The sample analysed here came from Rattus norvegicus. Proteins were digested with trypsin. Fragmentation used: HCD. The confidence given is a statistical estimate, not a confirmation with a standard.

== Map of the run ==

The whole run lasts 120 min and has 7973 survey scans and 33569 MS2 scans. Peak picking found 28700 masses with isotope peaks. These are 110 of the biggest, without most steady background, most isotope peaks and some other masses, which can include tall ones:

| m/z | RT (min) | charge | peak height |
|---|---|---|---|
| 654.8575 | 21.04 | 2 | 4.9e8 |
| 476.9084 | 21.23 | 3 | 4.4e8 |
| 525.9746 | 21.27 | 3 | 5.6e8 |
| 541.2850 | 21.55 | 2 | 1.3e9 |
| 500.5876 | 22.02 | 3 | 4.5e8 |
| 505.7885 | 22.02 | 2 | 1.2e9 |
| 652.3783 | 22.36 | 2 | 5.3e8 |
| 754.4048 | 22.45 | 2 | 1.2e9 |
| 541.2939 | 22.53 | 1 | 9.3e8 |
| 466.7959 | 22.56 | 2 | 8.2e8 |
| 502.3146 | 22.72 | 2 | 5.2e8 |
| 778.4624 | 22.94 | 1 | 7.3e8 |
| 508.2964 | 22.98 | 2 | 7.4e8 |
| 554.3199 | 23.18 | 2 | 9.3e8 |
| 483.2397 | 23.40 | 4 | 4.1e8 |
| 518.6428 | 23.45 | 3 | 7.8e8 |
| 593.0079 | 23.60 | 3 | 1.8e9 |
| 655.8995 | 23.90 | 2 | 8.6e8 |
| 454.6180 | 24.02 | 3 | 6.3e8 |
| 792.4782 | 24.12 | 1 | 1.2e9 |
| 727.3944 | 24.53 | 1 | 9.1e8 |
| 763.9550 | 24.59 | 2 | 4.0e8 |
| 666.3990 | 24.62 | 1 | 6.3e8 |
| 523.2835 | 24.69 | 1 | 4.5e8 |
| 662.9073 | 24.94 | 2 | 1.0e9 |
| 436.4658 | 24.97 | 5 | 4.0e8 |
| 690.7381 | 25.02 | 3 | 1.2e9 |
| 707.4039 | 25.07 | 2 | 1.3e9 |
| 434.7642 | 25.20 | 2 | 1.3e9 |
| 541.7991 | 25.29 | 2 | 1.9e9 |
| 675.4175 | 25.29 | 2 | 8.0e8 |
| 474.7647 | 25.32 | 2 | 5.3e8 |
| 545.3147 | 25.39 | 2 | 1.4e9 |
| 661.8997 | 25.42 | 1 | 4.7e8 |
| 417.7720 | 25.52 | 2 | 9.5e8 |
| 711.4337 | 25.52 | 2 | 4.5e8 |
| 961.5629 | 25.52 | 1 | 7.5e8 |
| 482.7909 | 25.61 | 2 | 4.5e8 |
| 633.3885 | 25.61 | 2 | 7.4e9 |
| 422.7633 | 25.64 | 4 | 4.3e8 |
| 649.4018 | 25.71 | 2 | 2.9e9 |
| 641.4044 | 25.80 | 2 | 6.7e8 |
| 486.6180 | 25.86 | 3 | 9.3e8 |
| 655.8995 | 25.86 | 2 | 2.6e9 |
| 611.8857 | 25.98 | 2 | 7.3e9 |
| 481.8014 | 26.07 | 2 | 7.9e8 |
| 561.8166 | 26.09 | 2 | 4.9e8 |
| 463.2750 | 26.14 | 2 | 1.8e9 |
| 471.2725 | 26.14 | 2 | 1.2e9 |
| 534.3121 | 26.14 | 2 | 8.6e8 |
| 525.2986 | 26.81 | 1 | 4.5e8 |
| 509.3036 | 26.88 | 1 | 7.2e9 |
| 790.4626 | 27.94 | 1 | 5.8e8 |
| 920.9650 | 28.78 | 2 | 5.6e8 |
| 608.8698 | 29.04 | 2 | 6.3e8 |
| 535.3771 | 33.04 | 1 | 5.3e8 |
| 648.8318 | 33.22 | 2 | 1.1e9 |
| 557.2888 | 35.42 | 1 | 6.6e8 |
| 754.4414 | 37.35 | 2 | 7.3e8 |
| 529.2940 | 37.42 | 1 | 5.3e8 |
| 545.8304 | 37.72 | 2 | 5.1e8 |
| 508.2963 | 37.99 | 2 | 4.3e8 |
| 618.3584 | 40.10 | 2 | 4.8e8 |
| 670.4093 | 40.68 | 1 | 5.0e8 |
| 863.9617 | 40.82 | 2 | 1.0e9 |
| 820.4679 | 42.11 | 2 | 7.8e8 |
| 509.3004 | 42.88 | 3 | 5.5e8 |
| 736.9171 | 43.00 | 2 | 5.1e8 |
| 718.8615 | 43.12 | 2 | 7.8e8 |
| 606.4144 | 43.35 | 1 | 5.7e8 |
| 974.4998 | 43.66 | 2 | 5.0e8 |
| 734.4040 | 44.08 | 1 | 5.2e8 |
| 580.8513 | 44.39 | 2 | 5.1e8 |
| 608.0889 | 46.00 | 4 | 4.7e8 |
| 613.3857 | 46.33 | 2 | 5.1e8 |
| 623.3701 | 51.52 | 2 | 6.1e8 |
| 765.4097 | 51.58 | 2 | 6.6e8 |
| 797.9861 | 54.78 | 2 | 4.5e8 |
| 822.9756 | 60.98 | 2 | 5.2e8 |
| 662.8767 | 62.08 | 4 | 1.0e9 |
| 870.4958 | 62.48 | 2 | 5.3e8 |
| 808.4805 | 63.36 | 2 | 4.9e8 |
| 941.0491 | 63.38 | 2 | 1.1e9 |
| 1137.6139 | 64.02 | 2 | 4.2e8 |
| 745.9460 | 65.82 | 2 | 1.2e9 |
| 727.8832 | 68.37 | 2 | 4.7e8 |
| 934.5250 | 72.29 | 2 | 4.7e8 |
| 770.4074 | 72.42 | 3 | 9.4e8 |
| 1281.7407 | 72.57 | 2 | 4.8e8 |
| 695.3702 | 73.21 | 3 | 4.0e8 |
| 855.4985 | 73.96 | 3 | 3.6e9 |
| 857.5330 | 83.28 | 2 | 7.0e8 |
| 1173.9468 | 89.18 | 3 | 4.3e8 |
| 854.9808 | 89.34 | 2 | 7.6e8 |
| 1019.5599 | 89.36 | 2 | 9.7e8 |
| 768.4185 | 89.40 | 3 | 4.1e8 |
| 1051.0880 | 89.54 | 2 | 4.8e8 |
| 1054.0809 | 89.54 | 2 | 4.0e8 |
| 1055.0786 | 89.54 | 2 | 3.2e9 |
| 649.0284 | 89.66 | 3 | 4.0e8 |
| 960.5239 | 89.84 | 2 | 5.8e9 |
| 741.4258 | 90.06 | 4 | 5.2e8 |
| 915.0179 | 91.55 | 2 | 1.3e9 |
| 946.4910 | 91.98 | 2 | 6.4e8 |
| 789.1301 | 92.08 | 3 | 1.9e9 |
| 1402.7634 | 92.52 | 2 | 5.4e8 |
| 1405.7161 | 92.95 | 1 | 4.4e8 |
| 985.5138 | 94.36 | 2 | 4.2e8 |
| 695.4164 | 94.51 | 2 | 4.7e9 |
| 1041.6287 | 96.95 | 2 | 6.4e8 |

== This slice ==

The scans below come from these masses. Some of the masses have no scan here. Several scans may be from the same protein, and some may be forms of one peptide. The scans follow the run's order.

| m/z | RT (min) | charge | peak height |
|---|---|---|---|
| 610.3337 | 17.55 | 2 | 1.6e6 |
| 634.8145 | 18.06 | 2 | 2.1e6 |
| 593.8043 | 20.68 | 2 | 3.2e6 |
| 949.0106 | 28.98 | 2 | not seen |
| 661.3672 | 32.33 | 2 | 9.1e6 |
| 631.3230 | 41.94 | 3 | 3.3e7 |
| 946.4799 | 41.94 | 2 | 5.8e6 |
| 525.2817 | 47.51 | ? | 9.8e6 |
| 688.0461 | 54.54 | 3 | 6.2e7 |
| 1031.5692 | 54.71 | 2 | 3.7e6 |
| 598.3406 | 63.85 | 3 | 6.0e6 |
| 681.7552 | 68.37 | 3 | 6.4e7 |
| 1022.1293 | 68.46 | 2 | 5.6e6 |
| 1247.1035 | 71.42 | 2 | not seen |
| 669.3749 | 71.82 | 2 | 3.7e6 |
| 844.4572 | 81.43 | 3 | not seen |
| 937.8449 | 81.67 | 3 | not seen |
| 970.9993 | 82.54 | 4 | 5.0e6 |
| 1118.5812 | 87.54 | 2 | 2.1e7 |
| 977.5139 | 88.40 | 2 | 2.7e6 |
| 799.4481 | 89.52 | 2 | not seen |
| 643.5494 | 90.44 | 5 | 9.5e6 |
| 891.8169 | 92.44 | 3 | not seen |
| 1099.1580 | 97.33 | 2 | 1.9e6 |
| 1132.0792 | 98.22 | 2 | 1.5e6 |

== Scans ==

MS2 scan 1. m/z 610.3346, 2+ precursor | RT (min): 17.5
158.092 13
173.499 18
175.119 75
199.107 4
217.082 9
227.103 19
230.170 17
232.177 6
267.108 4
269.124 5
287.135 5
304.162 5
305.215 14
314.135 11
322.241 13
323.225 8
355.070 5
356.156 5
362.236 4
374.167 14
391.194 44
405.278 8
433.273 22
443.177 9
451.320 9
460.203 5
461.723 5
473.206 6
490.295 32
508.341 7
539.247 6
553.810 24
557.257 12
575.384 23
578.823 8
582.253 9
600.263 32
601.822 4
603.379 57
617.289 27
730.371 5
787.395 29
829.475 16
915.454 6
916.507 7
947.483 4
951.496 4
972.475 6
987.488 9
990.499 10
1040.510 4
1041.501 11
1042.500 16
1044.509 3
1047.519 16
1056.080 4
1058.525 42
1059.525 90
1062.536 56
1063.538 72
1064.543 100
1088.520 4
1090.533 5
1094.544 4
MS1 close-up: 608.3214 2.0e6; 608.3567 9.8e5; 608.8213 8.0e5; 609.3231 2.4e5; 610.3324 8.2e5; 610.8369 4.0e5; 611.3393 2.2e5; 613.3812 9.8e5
Sequences that fit:
  (+304.21)-QGLPESER (99%)
Protein: Leucine zipper protein 1 (Luzp1, G3V7L9)
Peak annotations: 158.092 y_1-NH3; 175.119 y_1; 287.135 y_2-NH3; 304.162 y_2; 305.215 whole tag; 314.135 internal-PES; 374.167 y_3-NH3; 391.194 y_3; 405.278 a_1; 433.273 b_1; 443.177 internal-PESE; 490.295 b_2; 575.384 a_3; 600.263 y_5-NH3; 601.822 parent-NH3 2+; 603.379 b_3; 617.289 y_5; 730.371 y_6; 787.395 y_7; 829.475 b_5; 916.507 b_6

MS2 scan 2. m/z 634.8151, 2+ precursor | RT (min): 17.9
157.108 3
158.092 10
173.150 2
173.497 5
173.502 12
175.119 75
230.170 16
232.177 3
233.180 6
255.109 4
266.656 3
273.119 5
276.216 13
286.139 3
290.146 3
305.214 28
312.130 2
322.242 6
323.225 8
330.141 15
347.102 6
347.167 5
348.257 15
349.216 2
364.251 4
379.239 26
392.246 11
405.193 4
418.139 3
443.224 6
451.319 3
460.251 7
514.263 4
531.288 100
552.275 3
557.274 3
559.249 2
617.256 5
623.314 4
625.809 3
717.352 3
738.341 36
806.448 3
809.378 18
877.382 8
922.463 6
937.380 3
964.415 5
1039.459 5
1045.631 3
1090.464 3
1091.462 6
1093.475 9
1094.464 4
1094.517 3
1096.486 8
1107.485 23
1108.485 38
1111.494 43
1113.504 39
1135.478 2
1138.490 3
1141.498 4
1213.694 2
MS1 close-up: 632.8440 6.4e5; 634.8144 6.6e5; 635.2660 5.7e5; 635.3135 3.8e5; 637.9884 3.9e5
Sequences that fit:
  (+304.21)-SC(+57.02)ADALGDR (99%)
Protein: Complement component C9 (C9, Q62930)
Peak annotations: 157.108 y_1-H2O; 158.092 y_1-NH3; 175.119 y_1; 273.119 y_2-NH3; 286.139 internal-LGD; 290.146 y_2; 305.214 whole tag; 330.141 y_3-NH3; 347.102 internal-C(+57.02)AD; 347.167 y_3; 364.251 a_1; 392.246 b_1; 418.139 internal-C(+57.02)ADA; 443.224 y_4-NH3; 460.251 y_4; 514.263 y_5-NH3; 531.288 y_5; 552.275 b_2; 623.314 b_3; 625.809 parent-H2O 2+; 717.352 y_7; 738.341 b_4; 809.378 b_5; 877.382 y_8; 922.463 b_6; 1094.517 b_8

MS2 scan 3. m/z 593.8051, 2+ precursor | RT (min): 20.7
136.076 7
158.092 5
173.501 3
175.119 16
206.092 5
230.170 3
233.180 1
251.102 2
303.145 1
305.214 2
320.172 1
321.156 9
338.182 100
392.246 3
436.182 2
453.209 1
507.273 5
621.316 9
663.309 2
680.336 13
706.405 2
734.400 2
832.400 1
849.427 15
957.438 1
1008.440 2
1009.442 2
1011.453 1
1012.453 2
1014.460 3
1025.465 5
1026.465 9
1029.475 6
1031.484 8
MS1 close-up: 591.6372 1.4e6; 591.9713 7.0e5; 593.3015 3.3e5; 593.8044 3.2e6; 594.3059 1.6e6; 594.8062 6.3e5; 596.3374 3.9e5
Sequences that fit:
  (+304.21)-SDNLDYR (99%)
Protein: Oligophrenin-1 (Ophn1, P0CAX5)
Peak annotations: 136.076 imm. Y; 158.092 y_1-NH3; 175.119 y_1; 305.214 whole tag; 320.172 y_2-H2O; 321.156 y_2-NH3; 338.182 y_2; 392.246 b_1; 436.182 y_3-NH3; 453.209 y_3; 507.273 b_2; 621.316 b_3; 663.309 y_5-NH3; 680.336 y_5; 706.405 a_4; 734.400 b_4; 832.400 b_5-NH3; 849.427 b_5

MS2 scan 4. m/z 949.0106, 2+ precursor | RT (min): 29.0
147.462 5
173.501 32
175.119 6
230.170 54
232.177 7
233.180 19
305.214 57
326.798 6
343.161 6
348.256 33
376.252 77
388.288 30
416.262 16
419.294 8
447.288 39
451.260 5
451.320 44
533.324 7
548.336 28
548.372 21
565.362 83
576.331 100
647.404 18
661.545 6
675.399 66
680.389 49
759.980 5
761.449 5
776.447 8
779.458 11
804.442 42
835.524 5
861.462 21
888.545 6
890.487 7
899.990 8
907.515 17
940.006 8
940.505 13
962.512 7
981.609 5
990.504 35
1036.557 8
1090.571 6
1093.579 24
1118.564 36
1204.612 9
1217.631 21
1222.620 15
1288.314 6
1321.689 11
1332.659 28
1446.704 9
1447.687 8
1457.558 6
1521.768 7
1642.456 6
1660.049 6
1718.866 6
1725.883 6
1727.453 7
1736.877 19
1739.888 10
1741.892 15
Sequences that fit:
  (+304.21)-AAEVEGEQVDNK(+304.21) (99%)
Protein: Mitochondrial proton/calcium exchanger protein (Letm1, Q5XIN6)
Peak annotations: 305.214 whole tag; 343.161 internal-QVD; 348.256 a_1; 376.252 b_1; 419.294 a_2; 447.288 b_2; 451.320 y_1; 548.336 a_3; 565.362 y_2; 576.331 b_3; 647.404 a_4; 675.399 b_4; 680.389 y_3; 761.449 y_4-H2O; 776.447 a_5; 779.458 y_4; 804.442 b_5; 861.462 b_6; 890.487 y_5-NH3; 907.515 y_5; 940.006 parent-H2O 2+; 940.505 parent-NH3 2+; 962.512 a_7; 990.504 b_7; 1036.557 y_6; 1090.571 a_8; 1093.579 y_7; 1118.564 b_8; 1204.612 y_8-H2O; 1217.631 b_9; 1222.620 y_8; 1321.689 y_9; 1332.659 b_10; 1446.704 b_11; 1521.768 y_11

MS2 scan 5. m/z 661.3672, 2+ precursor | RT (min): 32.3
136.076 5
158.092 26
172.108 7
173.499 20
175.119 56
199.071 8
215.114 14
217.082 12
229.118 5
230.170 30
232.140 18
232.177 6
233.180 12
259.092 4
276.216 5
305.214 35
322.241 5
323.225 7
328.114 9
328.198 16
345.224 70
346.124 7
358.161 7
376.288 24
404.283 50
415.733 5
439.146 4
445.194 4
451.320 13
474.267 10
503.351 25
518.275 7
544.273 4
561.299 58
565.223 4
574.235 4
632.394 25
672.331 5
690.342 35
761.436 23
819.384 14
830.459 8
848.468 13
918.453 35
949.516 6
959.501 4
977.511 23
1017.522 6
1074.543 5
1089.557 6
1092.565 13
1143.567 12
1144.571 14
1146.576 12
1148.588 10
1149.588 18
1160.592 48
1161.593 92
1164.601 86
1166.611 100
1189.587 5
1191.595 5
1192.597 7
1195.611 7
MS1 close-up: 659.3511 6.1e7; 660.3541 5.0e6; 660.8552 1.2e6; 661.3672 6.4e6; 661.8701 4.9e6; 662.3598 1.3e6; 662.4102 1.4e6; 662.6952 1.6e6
Sequences that fit:
  (+304.21)-VVEESELGR (99%)
Protein: Complement component C9 (C9, Q62930)
Peak annotations: 158.092 y_1-NH3; 175.119 y_1; 199.071 internal-ES-H2O; 215.114 y_2-NH3; 217.082 internal-ES; 229.118 internal-VE; 232.140 y_2; 259.092 internal-EE; 305.214 whole tag; 328.114 internal-EES-H2O; 328.198 y_3-NH3; 345.224 y_3; 346.124 internal-EES; 358.161 internal-VEE; 376.288 a_1; 404.283 b_1; 445.194 internal-VEES; 474.267 y_4; 503.351 b_2; 544.273 y_5-NH3; 561.299 y_5; 632.394 b_3; 672.331 y_6-H2O; 690.342 y_6; 761.436 b_4; 819.384 y_7; 830.459 b_5-H2O; 848.468 b_5; 918.453 y_8; 949.516 a_6; 959.501 b_6-H2O; 977.511 b_6

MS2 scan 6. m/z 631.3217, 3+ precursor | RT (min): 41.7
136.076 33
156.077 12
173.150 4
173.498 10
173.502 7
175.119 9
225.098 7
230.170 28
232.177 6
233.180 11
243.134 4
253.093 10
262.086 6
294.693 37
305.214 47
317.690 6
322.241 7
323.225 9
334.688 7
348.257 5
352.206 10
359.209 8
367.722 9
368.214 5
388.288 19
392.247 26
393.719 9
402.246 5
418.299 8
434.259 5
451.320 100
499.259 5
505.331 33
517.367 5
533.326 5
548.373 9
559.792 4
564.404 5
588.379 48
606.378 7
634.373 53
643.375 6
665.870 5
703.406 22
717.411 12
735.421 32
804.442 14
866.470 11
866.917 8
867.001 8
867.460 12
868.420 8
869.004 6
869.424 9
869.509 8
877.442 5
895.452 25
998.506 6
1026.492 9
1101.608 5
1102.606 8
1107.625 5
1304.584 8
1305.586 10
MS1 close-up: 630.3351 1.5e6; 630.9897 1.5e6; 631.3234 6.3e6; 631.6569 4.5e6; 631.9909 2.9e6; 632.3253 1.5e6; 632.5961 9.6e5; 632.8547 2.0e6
Sequences that fit:
  (+304.21)-SLETC(+57.02)MYDHK(+304.21) (99%)
Protein: Cytoplasmic dynein 1 heavy chain 1 (Dync1h1, P38650)
Peak annotations: 136.076 imm. Y; 225.098 internal-DH-CO; 243.134 internal-LE; 253.093 internal-DH; 262.086 internal-TC(+57.02); 294.693 y_2 2+; 305.214 whole tag; 352.206 y_3 2+; 392.247 b_1; 451.320 y_1; 499.259 y_5 2+; 505.331 b_2; 588.379 y_2; 606.378 a_3; 634.373 b_3; 703.406 y_3; 717.411 b_4-H2O; 735.421 b_4; 866.470 y_4; 867.460 a_5; 877.442 b_5-H2O; 895.452 b_5; 1026.492 b_6; 1304.584 b_8; 1305.586 b_8 isotope

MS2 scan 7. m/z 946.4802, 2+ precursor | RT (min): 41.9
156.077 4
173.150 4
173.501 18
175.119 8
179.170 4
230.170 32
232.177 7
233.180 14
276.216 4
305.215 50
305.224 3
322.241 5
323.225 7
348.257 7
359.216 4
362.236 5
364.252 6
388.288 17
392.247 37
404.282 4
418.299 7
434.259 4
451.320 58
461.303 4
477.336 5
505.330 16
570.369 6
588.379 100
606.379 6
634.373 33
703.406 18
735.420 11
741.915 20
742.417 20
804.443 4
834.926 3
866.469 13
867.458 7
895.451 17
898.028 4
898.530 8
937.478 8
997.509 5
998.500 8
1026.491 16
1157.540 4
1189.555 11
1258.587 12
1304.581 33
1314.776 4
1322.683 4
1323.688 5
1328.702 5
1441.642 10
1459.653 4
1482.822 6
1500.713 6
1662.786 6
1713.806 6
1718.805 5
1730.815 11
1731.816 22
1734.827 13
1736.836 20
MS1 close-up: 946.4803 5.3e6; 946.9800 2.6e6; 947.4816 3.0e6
The same neutral mass as scan 6, in a different charge state and at about the same time. The peaks in common include scan 6's b_4, b_5, b_6, b_8, y_1, y_2, y_3 and y_4.
Sequences that fit:
  (+304.21)-SLETC(+57.02)MYDHK(+304.21) (99%)
Protein: Cytoplasmic dynein 1 heavy chain 1 (Dync1h1, P38650)
Peak annotations: 305.215 whole tag; 364.252 a_1; 392.247 b_1; 451.320 y_1; 477.336 a_2; 505.330 b_2; 570.369 y_2-H2O; 588.379 y_2; 606.379 a_3; 634.373 b_3; 703.406 y_3; 735.420 b_4; 866.469 y_4; 867.458 a_5; 895.451 b_5; 937.478 parent-H2O 2+; 997.509 y_5; 998.500 a_6; 1026.491 b_6; 1157.540 y_6; 1189.555 b_7; 1258.587 y_7; 1304.581 b_8; 1441.642 b_9; 1500.713 y_9

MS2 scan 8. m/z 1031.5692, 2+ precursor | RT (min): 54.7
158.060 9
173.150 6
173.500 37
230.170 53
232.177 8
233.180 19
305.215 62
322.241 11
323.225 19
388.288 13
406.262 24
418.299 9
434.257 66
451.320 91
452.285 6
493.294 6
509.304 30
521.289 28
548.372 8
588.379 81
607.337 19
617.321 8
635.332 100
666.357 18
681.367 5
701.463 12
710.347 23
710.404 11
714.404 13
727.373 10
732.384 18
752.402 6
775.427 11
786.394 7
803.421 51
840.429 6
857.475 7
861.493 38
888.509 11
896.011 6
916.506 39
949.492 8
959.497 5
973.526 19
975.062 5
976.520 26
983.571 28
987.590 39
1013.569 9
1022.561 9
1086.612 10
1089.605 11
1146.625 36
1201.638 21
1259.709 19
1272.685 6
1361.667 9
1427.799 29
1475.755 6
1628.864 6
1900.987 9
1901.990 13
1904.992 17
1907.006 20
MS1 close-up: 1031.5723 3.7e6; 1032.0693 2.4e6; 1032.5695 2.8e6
Sequences that fit:
  (+304.21)-ESNPALGIDC(+57.02)LHK(+304.21) (99%)
Protein: T-complex protein 1 subunit epsilon (Cct5, Q68FQ0)
Peak annotations: 305.215 whole tag; 406.262 a_1; 434.257 b_1; 451.320 y_1; 452.285 internal-PALGI; 493.294 a_2; 521.289 b_2; 588.379 y_2; 607.337 a_3; 617.321 b_3-H2O; 635.332 b_3; 701.463 y_3; 714.404 y_10 2+; 732.384 b_4; 775.427 a_5; 786.394 b_5-NH3; 803.421 b_5; 861.493 y_4; 888.509 a_6; 916.506 b_6; 959.497 y_5-NH3; 973.526 b_7; 976.520 y_5; 1022.561 parent-H2O 2+; 1086.612 b_8; 1089.605 y_6; 1146.625 y_7; 1201.638 b_9; 1259.709 y_8; 1361.667 b_10; 1427.799 y_10; 1628.864 y_12

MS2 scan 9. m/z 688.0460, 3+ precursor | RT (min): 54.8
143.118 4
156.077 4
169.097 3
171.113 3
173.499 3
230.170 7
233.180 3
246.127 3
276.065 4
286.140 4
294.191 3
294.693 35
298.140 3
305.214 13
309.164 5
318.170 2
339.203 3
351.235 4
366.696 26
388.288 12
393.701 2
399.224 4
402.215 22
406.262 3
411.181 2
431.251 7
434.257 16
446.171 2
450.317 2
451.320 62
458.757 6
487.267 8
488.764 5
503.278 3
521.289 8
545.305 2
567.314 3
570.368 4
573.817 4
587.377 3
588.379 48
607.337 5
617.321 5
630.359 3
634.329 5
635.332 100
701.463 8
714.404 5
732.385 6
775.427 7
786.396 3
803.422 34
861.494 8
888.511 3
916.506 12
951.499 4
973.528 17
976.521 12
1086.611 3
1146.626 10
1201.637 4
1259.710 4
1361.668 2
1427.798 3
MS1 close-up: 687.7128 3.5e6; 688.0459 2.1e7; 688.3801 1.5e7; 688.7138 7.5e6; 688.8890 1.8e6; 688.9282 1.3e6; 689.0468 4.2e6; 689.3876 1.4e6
Same neutral mass as scan 8, at another charge and at about the same time. The peaks in common include scan 8's y_2, y_3, y_4, y_5, y_7, y_8, y_10 and y_10 2+.
Sequences that fit:
  (+304.21)-ESNPALGIDC(+57.02)LHK(+304.21) (99%)
Protein: T-complex protein 1 subunit epsilon (Cct5, Q68FQ0)
Peak annotations: 143.118 internal-LG-CO; 169.097 internal-PA; 171.113 internal-LG; 276.065 internal-DC(+57.02); 286.140 internal-GID; 294.693 y_2 2+; 305.214 whole tag; 339.203 internal-PALG; 351.235 y_3 2+; 399.224 internal-LGID; 406.262 a_1; 411.181 internal-C(+57.02)LH; 431.251 y_4 2+; 434.257 b_1; 446.171 internal-GIDC(+57.02); 451.320 y_1; 488.764 y_5 2+; 503.278 b_2-H2O; 521.289 b_2; 545.305 y_6 2+; 567.314 internal-PALGID; 570.368 y_2-H2O; 573.817 y_7 2+; 588.379 y_2; 607.337 a_3; 617.321 b_3-H2O; 630.359 y_8 2+; 635.332 b_3; 701.463 y_3; 714.404 y_10 2+; 732.385 b_4; 775.427 a_5; 786.396 b_5-NH3; 803.422 b_5; 861.494 y_4; 888.511 a_6; 916.506 b_6; 973.528 b_7; 976.521 y_5; 1086.611 b_8; 1146.626 y_7; 1201.637 b_9; 1259.710 y_8; 1361.668 b_10; 1427.798 y_10

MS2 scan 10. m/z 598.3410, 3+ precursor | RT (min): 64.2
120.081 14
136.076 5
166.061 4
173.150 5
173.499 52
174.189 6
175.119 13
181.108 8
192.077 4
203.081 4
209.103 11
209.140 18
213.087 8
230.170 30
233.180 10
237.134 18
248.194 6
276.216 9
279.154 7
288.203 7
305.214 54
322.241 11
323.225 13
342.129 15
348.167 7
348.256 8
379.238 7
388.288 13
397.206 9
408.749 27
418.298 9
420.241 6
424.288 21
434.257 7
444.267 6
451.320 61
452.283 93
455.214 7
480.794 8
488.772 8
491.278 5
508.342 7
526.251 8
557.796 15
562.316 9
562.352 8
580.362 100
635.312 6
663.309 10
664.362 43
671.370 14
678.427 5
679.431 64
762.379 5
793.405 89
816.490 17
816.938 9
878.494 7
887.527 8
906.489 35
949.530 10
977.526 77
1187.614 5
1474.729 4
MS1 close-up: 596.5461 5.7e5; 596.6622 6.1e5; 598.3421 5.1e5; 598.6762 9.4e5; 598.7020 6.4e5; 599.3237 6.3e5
Sequences that fit:
  (+304.21)-FPDELAHVEK(+304.21) (99%)
Protein: Protein diaphanous homolog 1 (Diaph1, F1M775)
Peak annotations: 120.081 imm. F; 181.108 internal-AH-CO; 209.103 internal-AH; 209.140 internal-HV-CO; 213.087 internal-PD; 237.134 internal-HV; 305.214 whole tag; 342.129 internal-PDE; 408.749 y_4 2+; 424.288 a_1; 444.267 y_5 2+; 451.320 y_1; 452.283 b_1; 455.214 internal-PDEL; 526.251 internal-PDELA; 557.796 b_7 2+; 562.352 y_2-H2O; 580.362 y_2; 663.309 internal-PDELAH; 664.362 b_3; 671.370 y_9 2+; 679.431 y_3; 793.405 b_4; 816.490 y_4; 878.494 a_5; 887.527 y_5; 906.489 b_5; 949.530 a_6; 977.526 b_6

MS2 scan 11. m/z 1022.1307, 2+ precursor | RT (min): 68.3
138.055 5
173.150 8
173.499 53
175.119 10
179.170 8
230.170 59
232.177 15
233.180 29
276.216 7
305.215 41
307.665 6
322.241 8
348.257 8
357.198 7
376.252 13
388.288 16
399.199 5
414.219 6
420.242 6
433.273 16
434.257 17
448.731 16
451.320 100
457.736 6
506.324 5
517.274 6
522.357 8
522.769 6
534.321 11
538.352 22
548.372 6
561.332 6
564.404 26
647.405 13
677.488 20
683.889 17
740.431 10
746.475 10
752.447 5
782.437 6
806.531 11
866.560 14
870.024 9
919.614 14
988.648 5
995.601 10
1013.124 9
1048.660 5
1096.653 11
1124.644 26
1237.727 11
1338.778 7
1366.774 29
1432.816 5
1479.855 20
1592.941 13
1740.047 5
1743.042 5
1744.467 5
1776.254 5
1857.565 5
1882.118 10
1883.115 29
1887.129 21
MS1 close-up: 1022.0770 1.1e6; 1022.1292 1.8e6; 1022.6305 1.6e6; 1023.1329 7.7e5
Sequences that fit:
  (+304.21)-EK(+304.21)EELELLK(+304.21) (99%)
Protein: Mitochondrial proton/calcium exchanger protein (Letm1, Q5XIN6)
Peak annotations: 305.215 whole tag; 434.257 b_1; 451.320 y_1; 564.404 y_2; 677.488 y_3; 683.889 b_6 2+; 740.431 b_7 2+; 806.531 y_4; 866.560 b_2; 919.614 y_5; 995.601 b_3; 1013.124 parent-H2O 2+; 1048.660 y_6; 1096.653 a_4; 1124.644 b_4; 1237.727 b_5; 1338.778 a_6; 1366.774 b_6; 1479.855 b_7; 1592.941 b_8

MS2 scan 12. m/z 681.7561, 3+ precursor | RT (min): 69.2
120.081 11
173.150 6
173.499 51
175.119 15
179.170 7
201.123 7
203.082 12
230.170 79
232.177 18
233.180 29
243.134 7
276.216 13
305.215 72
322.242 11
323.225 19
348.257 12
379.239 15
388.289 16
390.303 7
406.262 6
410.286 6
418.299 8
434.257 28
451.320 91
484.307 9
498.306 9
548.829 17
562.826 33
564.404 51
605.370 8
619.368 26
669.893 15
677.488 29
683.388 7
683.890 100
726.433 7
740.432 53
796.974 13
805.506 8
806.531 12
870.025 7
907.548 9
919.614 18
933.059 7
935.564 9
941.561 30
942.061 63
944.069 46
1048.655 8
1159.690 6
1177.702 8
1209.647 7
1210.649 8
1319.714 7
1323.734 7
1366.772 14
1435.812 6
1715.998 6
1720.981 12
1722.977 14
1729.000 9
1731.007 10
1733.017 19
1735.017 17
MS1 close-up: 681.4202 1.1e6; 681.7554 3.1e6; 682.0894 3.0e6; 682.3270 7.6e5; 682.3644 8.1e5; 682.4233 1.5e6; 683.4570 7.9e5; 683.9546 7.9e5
Same neutral mass as scan 11, at another charge. Shared peaks include that scan's b_6 2+, b_7 2+, y_1, y_2, y_3, y_4, y_5 and y_6.
Sequences that fit:
  (+304.21)-EK(+304.21)EELELLK(+304.21) (99%)
Protein: Mitochondrial proton/calcium exchanger protein (Letm1, Q5XIN6)
Peak annotations: 305.215 whole tag; 406.262 a_1; 434.257 b_1; 451.320 y_1; 498.306 b_3 2+; 562.826 b_4 2+; 564.404 y_2; 619.368 b_5 2+; 677.488 y_3; 683.890 b_6 2+; 740.432 b_7 2+; 796.974 b_8 2+; 805.506 y_8 2+; 806.531 y_4; 919.614 y_5; 1048.655 y_6; 1159.690 y_7-H2O; 1177.702 y_7; 1366.772 b_6

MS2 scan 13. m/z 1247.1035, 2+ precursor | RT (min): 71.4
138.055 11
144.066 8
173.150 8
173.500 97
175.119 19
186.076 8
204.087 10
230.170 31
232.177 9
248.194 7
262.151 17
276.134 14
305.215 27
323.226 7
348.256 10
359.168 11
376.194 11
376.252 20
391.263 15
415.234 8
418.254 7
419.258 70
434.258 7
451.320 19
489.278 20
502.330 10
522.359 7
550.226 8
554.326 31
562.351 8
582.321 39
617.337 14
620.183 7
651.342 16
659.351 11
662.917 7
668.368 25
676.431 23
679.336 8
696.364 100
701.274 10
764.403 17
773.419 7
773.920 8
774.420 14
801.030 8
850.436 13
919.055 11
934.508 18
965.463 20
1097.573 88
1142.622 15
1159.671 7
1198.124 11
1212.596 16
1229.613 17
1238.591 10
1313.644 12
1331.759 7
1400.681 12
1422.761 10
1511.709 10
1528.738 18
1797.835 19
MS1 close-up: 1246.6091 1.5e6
Sequences that fit:
  (+304.21)-NYNPGDQSTDYGIFQINSR (99%)
Protein: Lysozyme C-1 (Lyz1, P00697)
Peak annotations: 175.119 y_1; 262.151 y_2; 276.134 internal-FQ; 305.215 whole tag; 359.168 y_3-NH3; 376.194 y_3; 391.263 a_1; 419.258 b_1; 489.278 y_4; 554.326 a_2; 582.321 b_2; 617.337 y_5; 668.368 a_3; 679.336 b_3-NH3; 696.364 b_3; 764.403 y_6; 850.436 b_5; 934.508 y_8; 965.463 b_6; 1097.573 y_9; 1212.596 y_10; 1238.591 parent-NH3 2+; 1313.644 y_11; 1400.681 y_12; 1511.709 y_13-NH3; 1528.738 y_13; 1797.835 y_16

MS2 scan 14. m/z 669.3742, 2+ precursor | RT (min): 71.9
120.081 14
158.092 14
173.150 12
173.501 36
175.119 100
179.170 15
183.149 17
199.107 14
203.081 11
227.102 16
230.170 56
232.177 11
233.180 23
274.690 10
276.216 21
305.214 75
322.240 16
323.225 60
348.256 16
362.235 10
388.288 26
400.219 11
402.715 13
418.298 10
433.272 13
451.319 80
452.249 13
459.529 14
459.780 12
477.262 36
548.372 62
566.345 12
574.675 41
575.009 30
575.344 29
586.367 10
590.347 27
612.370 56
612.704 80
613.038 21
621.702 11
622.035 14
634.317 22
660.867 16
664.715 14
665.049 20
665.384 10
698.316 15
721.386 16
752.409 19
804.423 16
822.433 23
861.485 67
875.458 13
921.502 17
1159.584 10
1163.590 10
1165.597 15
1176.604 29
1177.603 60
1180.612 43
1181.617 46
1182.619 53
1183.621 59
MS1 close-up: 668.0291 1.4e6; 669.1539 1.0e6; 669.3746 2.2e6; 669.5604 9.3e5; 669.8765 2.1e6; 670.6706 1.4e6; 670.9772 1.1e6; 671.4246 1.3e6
Sequences that fit:
  (+304.21)-GDIMTVLER (99%)
Protein: Breast cancer anti-estrogen resistance protein 1 (Bcar1, Q63767)
Peak annotations: 158.092 y_1-NH3; 175.119 y_1; 305.214 whole tag; 362.235 b_1; 400.219 y_3-NH3; 477.262 b_2; 590.347 b_3; 660.867 parent-NH3 2+; 721.386 b_4; 804.423 b_5-H2O; 822.433 b_5; 861.485 y_7; 921.502 b_6

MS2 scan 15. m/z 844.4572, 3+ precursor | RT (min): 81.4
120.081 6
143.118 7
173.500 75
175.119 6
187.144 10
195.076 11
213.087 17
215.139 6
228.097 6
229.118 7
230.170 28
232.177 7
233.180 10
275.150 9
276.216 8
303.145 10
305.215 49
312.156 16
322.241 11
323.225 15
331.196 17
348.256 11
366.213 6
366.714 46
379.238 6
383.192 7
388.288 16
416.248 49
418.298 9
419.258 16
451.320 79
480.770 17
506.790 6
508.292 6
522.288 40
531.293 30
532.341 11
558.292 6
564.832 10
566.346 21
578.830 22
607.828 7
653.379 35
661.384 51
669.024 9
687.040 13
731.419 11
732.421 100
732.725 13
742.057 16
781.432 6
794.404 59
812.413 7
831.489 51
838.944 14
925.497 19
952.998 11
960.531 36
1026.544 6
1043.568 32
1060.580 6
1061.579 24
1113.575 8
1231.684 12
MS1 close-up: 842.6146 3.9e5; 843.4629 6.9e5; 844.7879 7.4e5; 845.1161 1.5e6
Sequences that fit:
  (+304.21)-NLEAVETLGSTSVIC(+57.02)SDK(+304.21) (99%)
Protein: Potassium-transporting ATPase alpha chain 1 (Atp4a, P09626)
Peak annotations: 305.215 whole tag; 419.258 b_1; 451.320 y_1; 532.341 b_2; 566.346 y_2; 653.379 y_3; 661.384 b_3; 732.421 b_4; 831.489 b_5; 960.531 b_6; 1043.568 b_7-H2O; 1061.579 b_7; 1231.684 b_9

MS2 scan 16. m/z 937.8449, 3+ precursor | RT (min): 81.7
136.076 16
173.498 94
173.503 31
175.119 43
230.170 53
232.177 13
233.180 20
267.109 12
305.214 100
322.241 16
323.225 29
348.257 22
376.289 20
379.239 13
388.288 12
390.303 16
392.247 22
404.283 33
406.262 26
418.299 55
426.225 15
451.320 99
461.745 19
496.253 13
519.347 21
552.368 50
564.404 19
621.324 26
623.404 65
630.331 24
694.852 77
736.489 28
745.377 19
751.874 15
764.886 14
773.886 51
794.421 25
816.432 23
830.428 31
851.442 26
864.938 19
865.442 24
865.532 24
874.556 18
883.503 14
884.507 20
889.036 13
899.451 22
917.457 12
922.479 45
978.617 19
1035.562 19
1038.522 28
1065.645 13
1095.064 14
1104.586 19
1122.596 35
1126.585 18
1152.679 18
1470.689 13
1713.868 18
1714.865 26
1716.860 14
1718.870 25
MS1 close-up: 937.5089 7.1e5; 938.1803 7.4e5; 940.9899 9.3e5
Sequences that fit:
  (+304.21)-SSSEVGALSHETGLSSLEIATK(+304.21) (99%)
Protein: Oxidation resistance protein 1 (Oxr1, Q4V8B0)
Peak annotations: 267.109 internal-HE; 305.214 whole tag; 392.247 b_1; 451.320 y_1; 552.368 y_2; 621.324 b_10-H2O 2+; 623.404 y_3; 630.331 b_10 2+; 694.852 b_11 2+; 736.489 y_4; 745.377 b_12 2+; 764.886 b_13-H2O 2+; 773.886 b_13 2+; 794.421 b_5; 830.428 b_14 2+; 851.442 b_6; 864.938 b_15-H2O 2+; 865.442 b_15-H2O 2+ isotope; 865.532 y_5; 917.457 b_16 2+; 922.479 b_7; 978.617 y_6; 1035.562 b_8; 1038.522 b_18 2+; 1065.645 y_7; 1095.064 b_19 2+; 1104.586 b_9-H2O; 1122.596 b_9; 1152.679 y_8

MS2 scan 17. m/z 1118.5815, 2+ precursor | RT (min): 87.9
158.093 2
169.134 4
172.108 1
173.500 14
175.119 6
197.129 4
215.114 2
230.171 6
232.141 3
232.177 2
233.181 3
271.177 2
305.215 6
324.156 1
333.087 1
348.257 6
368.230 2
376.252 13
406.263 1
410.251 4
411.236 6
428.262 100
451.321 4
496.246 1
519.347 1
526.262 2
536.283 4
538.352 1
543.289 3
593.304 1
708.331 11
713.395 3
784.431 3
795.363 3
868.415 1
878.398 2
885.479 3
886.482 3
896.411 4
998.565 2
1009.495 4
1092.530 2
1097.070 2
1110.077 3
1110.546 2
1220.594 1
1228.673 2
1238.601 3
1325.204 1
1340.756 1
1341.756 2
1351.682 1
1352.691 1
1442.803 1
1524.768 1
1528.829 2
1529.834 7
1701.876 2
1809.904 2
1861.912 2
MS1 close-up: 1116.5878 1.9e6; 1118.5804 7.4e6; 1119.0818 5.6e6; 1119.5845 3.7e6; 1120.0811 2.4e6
Sequences that fit:
  (+304.21)-AC(+57.02)GDSTLTQITAGLDPVGR (99%)
Protein: Guanine nucleotide-binding protein G(I)/G(S)/G(T) subunit beta-2 (Gnb2, P54313)
Peak annotations: 158.093 y_1-NH3; 169.134 internal-PV-CO; 175.119 y_1; 197.129 internal-PV; 215.114 y_2-NH3; 232.141 y_2; 305.215 whole tag; 333.087 internal-C(+57.02)GD; 348.257 a_1; 376.252 b_1; 410.251 y_4-H2O; 411.236 y_4-NH3; 428.262 y_4; 526.262 y_5-NH3; 536.283 b_2; 543.289 y_5; 593.304 b_3; 708.331 b_4; 713.395 y_7; 784.431 y_8; 795.363 b_5; 868.415 a_6; 878.398 b_6-H2O; 885.479 y_9; 886.482 y_9 isotope; 896.411 b_6; 998.565 y_10; 1009.495 b_7; 1092.530 b_8-H2O; 1110.077 parent-NH3 2+; 1110.546 b_8; 1220.594 b_9-H2O; 1238.601 b_9; 1340.756 y_13; 1341.756 y_13 isotope; 1351.682 b_10; 1352.691 b_10 isotope; 1528.829 y_15

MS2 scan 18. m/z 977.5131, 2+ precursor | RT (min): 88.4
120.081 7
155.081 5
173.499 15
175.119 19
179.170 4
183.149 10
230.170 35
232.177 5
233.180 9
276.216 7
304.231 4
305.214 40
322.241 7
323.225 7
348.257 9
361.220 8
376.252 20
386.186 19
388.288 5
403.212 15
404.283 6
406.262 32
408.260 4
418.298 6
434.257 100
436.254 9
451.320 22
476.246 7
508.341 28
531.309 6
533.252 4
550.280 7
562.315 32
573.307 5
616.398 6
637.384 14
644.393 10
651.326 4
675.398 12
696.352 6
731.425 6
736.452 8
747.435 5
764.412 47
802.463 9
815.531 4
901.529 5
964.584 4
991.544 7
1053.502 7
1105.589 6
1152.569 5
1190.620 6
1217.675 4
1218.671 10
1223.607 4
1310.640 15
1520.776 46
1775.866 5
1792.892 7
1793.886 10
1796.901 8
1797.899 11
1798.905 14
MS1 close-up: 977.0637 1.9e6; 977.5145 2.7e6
Sequences that fit:
  (+304.21)-EPISAVSSDITFPMR (99%)
Protein: Adhesion G protein-coupled receptor B2 (Adgrb2, D3ZN99)
Peak annotations: 120.081 imm. F; 175.119 y_1; 305.214 whole tag; 386.186 y_3-NH3; 403.212 y_3; 406.262 a_1; 434.257 b_1; 531.309 b_2; 533.252 y_4-NH3; 550.280 y_4; 616.398 a_3; 644.393 b_3; 651.326 y_5; 731.425 b_4; 764.412 y_6; 802.463 b_5; 901.529 b_6; 1053.502 y_9; 1152.569 y_10; 1190.620 b_9; 1223.607 y_11; 1310.640 y_12; 1520.776 y_14
Another precursor seems to contribute: (+304.21)-AADISLDNLVEGK(+304.21)/2 at m/z 977.06, with 451.320 y_1; 508.341 y_2; 562.315 b_3; 637.384 y_3; 675.398 b_4; 736.452 y_4; 1217.675 b_9

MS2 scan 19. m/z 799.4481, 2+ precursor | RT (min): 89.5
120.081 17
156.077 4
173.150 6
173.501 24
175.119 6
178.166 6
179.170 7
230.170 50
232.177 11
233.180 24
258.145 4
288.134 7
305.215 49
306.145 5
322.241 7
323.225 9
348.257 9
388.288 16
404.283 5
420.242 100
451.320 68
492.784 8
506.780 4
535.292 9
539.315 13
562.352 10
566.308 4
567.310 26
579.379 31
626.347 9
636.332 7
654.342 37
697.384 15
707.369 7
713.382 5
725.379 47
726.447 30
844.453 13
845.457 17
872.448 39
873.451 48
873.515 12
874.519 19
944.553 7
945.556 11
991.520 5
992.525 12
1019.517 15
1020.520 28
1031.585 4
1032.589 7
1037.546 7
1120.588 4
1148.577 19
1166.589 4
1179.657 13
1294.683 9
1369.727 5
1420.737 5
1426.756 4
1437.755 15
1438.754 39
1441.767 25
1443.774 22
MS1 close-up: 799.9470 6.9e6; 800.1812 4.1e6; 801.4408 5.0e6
Sequences that fit:
  (+304.21)-DFSAFFQK(+304.21) (99%)
Protein: Mitochondrial proton/calcium exchanger protein (Letm1, Q5XIN6)
Peak annotations: 120.081 imm. F; 288.134 internal-FSA-H2O; 305.215 whole tag; 306.145 internal-FSA; 420.242 b_1; 451.320 y_1; 539.315 a_2; 562.352 y_2-NH3; 567.310 b_2; 579.379 y_2; 626.347 a_3; 636.332 b_3-H2O; 654.342 b_3; 697.384 a_4; 707.369 b_4-H2O; 725.379 b_4; 726.447 y_3; 844.453 a_5; 872.448 b_5; 873.515 y_4; 944.553 y_5; 991.520 a_6; 1019.517 b_6; 1031.585 y_6

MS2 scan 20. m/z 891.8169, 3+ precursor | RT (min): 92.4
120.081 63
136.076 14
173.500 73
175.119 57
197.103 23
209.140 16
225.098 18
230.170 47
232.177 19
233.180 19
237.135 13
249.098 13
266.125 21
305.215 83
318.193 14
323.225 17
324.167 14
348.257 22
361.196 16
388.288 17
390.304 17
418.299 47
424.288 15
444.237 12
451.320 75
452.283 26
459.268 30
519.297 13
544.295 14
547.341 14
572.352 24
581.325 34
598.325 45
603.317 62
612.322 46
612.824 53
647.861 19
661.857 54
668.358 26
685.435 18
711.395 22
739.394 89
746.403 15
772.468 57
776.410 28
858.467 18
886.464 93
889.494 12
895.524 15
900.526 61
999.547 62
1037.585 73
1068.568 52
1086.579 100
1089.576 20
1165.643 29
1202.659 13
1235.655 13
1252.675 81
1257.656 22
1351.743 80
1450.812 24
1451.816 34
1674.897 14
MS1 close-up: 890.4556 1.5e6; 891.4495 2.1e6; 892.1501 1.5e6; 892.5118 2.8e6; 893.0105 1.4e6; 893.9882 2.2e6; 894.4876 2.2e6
Sequences that fit:
  (+304.21)-FESAFLSHVVSQHQSLLGNIR (99%)
Protein: ATP synthase F(1) complex subunit alpha, mitochondrial (Atp5f1a, P15999)
Peak annotations: 120.081 imm. F; 175.119 y_1; 197.103 internal-SH-CO; 209.140 internal-HV-CO; 225.098 internal-SH; 237.135 internal-HV; 266.125 internal-QH; 305.215 whole tag; 324.167 internal-SHV; 424.288 a_1; 452.283 b_1; 459.268 y_4; 519.297 y_9 2+; 572.352 y_5; 581.325 b_2; 603.317 b_8-H2O 2+; 612.322 b_8 2+; 612.824 b_8 2+ isotope; 661.857 b_9 2+; 668.358 b_3; 685.435 y_6; 711.395 b_10 2+; 739.394 b_4; 772.468 y_7; 858.467 a_5; 886.464 b_5; 900.526 y_8; 999.547 b_6; 1037.585 y_9; 1068.568 b_7-H2O; 1086.579 b_7; 1165.643 y_10; 1235.655 y_11-NH3; 1252.675 y_11; 1351.743 y_12; 1450.812 y_13; 1451.816 y_13 isotope; 1674.897 y_15
Another precursor seems to contribute: (+304.21)-LENDIAEIMK(+304.21)/2 at m/z 892.51, with 451.320 y_1; 547.341 b_2; 776.410 b_4; 889.494 b_5; 895.524 y_5; 1089.576 b_7; 1202.659 b_8

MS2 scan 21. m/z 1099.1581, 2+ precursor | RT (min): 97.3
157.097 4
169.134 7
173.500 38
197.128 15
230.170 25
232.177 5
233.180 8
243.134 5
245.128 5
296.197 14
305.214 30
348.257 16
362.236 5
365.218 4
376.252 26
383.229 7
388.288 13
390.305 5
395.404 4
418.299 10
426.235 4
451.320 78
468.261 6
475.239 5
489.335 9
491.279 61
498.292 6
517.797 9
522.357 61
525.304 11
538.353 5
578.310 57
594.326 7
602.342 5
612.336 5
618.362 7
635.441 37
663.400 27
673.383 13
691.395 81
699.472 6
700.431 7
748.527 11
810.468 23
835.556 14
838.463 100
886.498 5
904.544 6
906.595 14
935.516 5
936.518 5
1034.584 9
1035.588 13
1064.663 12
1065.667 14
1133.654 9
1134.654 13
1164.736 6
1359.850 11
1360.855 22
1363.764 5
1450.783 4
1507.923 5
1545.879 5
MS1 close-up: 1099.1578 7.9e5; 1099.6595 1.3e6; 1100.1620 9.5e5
Sequences that fit:
  (+304.21)-ADSLFPVVSAASIIAK(+304.21) (99%)
Protein: Ribonuclease H2 subunit A (Rnaseh2a, Q5U209)
Peak annotations: 169.134 internal-PV-CO; 197.128 internal-PV; 245.128 internal-FP; 296.197 internal-PVV; 305.214 whole tag; 348.257 a_1; 376.252 b_1; 383.229 internal-PVVS; 451.320 y_1; 491.279 b_2; 522.357 y_2; 525.304 internal-PVVSAA; 578.310 b_3; 635.441 y_3; 663.400 a_4; 673.383 b_4-H2O; 691.395 b_4; 748.527 y_4; 810.468 a_5; 835.556 y_5; 838.463 b_5; 906.595 y_6; 935.516 b_6; 936.518 b_6 isotope; 1034.584 b_7; 1064.663 y_8; 1065.667 y_8 isotope; 1133.654 b_8; 1359.850 y_11

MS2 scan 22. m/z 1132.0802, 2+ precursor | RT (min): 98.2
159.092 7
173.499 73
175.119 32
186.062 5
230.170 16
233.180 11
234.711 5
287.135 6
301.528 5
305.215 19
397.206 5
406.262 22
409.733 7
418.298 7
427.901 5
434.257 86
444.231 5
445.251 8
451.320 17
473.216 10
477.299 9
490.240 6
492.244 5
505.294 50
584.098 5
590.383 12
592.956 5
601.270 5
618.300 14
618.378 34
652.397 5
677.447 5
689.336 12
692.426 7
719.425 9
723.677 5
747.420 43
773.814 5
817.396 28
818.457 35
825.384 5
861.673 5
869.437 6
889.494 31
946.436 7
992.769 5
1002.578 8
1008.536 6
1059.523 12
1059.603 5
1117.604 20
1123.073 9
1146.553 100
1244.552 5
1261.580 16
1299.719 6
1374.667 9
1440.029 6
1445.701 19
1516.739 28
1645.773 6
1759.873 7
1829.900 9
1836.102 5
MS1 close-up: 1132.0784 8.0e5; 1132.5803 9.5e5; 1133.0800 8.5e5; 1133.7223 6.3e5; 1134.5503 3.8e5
Sequences that fit:
  (+304.21)-EALEAALDSLEQAGAWER (99%)
Protein: RCG21708, isoform CRA_a (Mettl27, A6J0G7)
Peak annotations: 159.092 imm. W; 175.119 y_1; 287.135 y_2-NH3; 305.215 whole tag; 406.262 a_1; 434.257 b_1; 473.216 y_3-NH3; 477.299 a_2; 490.240 y_3; 505.294 b_2; 590.383 a_3; 601.270 y_5-NH3; 618.300 y_5; 618.378 b_3; 689.336 y_6; 719.425 a_4; 747.420 b_4; 817.396 y_7; 818.457 b_5; 889.494 b_6; 946.436 y_8; 1002.578 b_7; 1059.523 y_9; 1117.604 b_8; 1123.073 parent-H2O 2+; 1146.553 y_10; 1244.552 y_11-NH3; 1261.580 y_11; 1299.719 b_10-H2O; 1374.667 y_12; 1445.701 y_13; 1516.739 y_14; 1645.773 y_15; 1829.900 y_17

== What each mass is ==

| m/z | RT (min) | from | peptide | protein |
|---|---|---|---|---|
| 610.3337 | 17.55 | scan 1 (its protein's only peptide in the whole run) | (+304.21)-QGLPESER | Luzp1 (rests on one peptide) |
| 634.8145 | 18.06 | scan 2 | (+304.21)-SC(+57.02)ADALGDR | C9 |
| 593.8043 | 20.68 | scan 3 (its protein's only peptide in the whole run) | (+304.21)-SDNLDYR | Ophn1 (rests on one peptide) |
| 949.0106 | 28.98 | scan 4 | (+304.21)-AAEVEGEQVDNK(+304.21) | Letm1 |
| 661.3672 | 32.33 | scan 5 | (+304.21)-VVEESELGR | C9 |
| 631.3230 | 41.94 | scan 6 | (+304.21)-SLETC(+57.02)MYDHK(+304.21) | Dync1h1 |
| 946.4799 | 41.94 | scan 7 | (+304.21)-SLETC(+57.02)MYDHK(+304.21) | Dync1h1 |
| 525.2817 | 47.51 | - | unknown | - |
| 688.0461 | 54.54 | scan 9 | (+304.21)-ESNPALGIDC(+57.02)LHK(+304.21) | Cct5 |
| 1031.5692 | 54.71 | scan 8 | (+304.21)-ESNPALGIDC(+57.02)LHK(+304.21) | Cct5 |
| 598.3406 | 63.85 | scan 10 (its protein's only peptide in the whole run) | (+304.21)-FPDELAHVEK(+304.21) | Diaph1 (rests on one peptide) |
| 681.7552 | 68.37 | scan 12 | (+304.21)-EK(+304.21)EELELLK(+304.21) | Letm1 |
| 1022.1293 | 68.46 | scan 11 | (+304.21)-EK(+304.21)EELELLK(+304.21) | Letm1 |
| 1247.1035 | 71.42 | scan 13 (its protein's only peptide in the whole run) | (+304.21)-NYNPGDQSTDYGIFQINSR | Lyz1 (rests on one peptide) |
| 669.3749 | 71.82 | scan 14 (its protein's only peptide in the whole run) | (+304.21)-GDIMTVLER | Bcar1 (rests on one peptide) |
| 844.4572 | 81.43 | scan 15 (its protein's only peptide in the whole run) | (+304.21)-NLEAVETLGSTSVIC(+57.02)SDK(+304.21) | Atp4a (rests on one peptide) |
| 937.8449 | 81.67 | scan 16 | (+304.21)-SSSEVGALSHETGLSSLEIATK(+304.21) | Oxr1 |
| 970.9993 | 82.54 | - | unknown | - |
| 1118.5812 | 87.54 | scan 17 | (+304.21)-AC(+57.02)GDSTLTQITAGLDPVGR | Gnb2 |
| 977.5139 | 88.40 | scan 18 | (+304.21)-EPISAVSSDITFPMR | Adgrb2 |
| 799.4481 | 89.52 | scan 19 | (+304.21)-DFSAFFQK(+304.21) | Letm1 |
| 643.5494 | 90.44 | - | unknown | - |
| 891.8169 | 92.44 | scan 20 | (+304.21)-FESAFLSHVVSQHQSLLGNIR | Atp5f1a |
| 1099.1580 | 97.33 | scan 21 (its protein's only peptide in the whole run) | (+304.21)-ADSLFPVVSAASIIAK(+304.21) | Rnaseh2a (rests on one peptide) |
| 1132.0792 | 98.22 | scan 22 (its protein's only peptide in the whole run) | (+304.21)-EALEAALDSLEQAGAWER | Mettl27 (rests on one peptide) |

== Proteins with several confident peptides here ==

- Scans 2 and 5: 2 peptides of Complement component C9 (C9, Q62930). These scans cover residues 75-83 and 144-152 of its 554 residues.
- Scans 4, 11, 12 and 19: 3 peptides of Mitochondrial proton/calcium exchanger protein (Letm1, Q5XIN6). These scans cover residues 284-291, 451-462 and 564-572 of its 739 residues.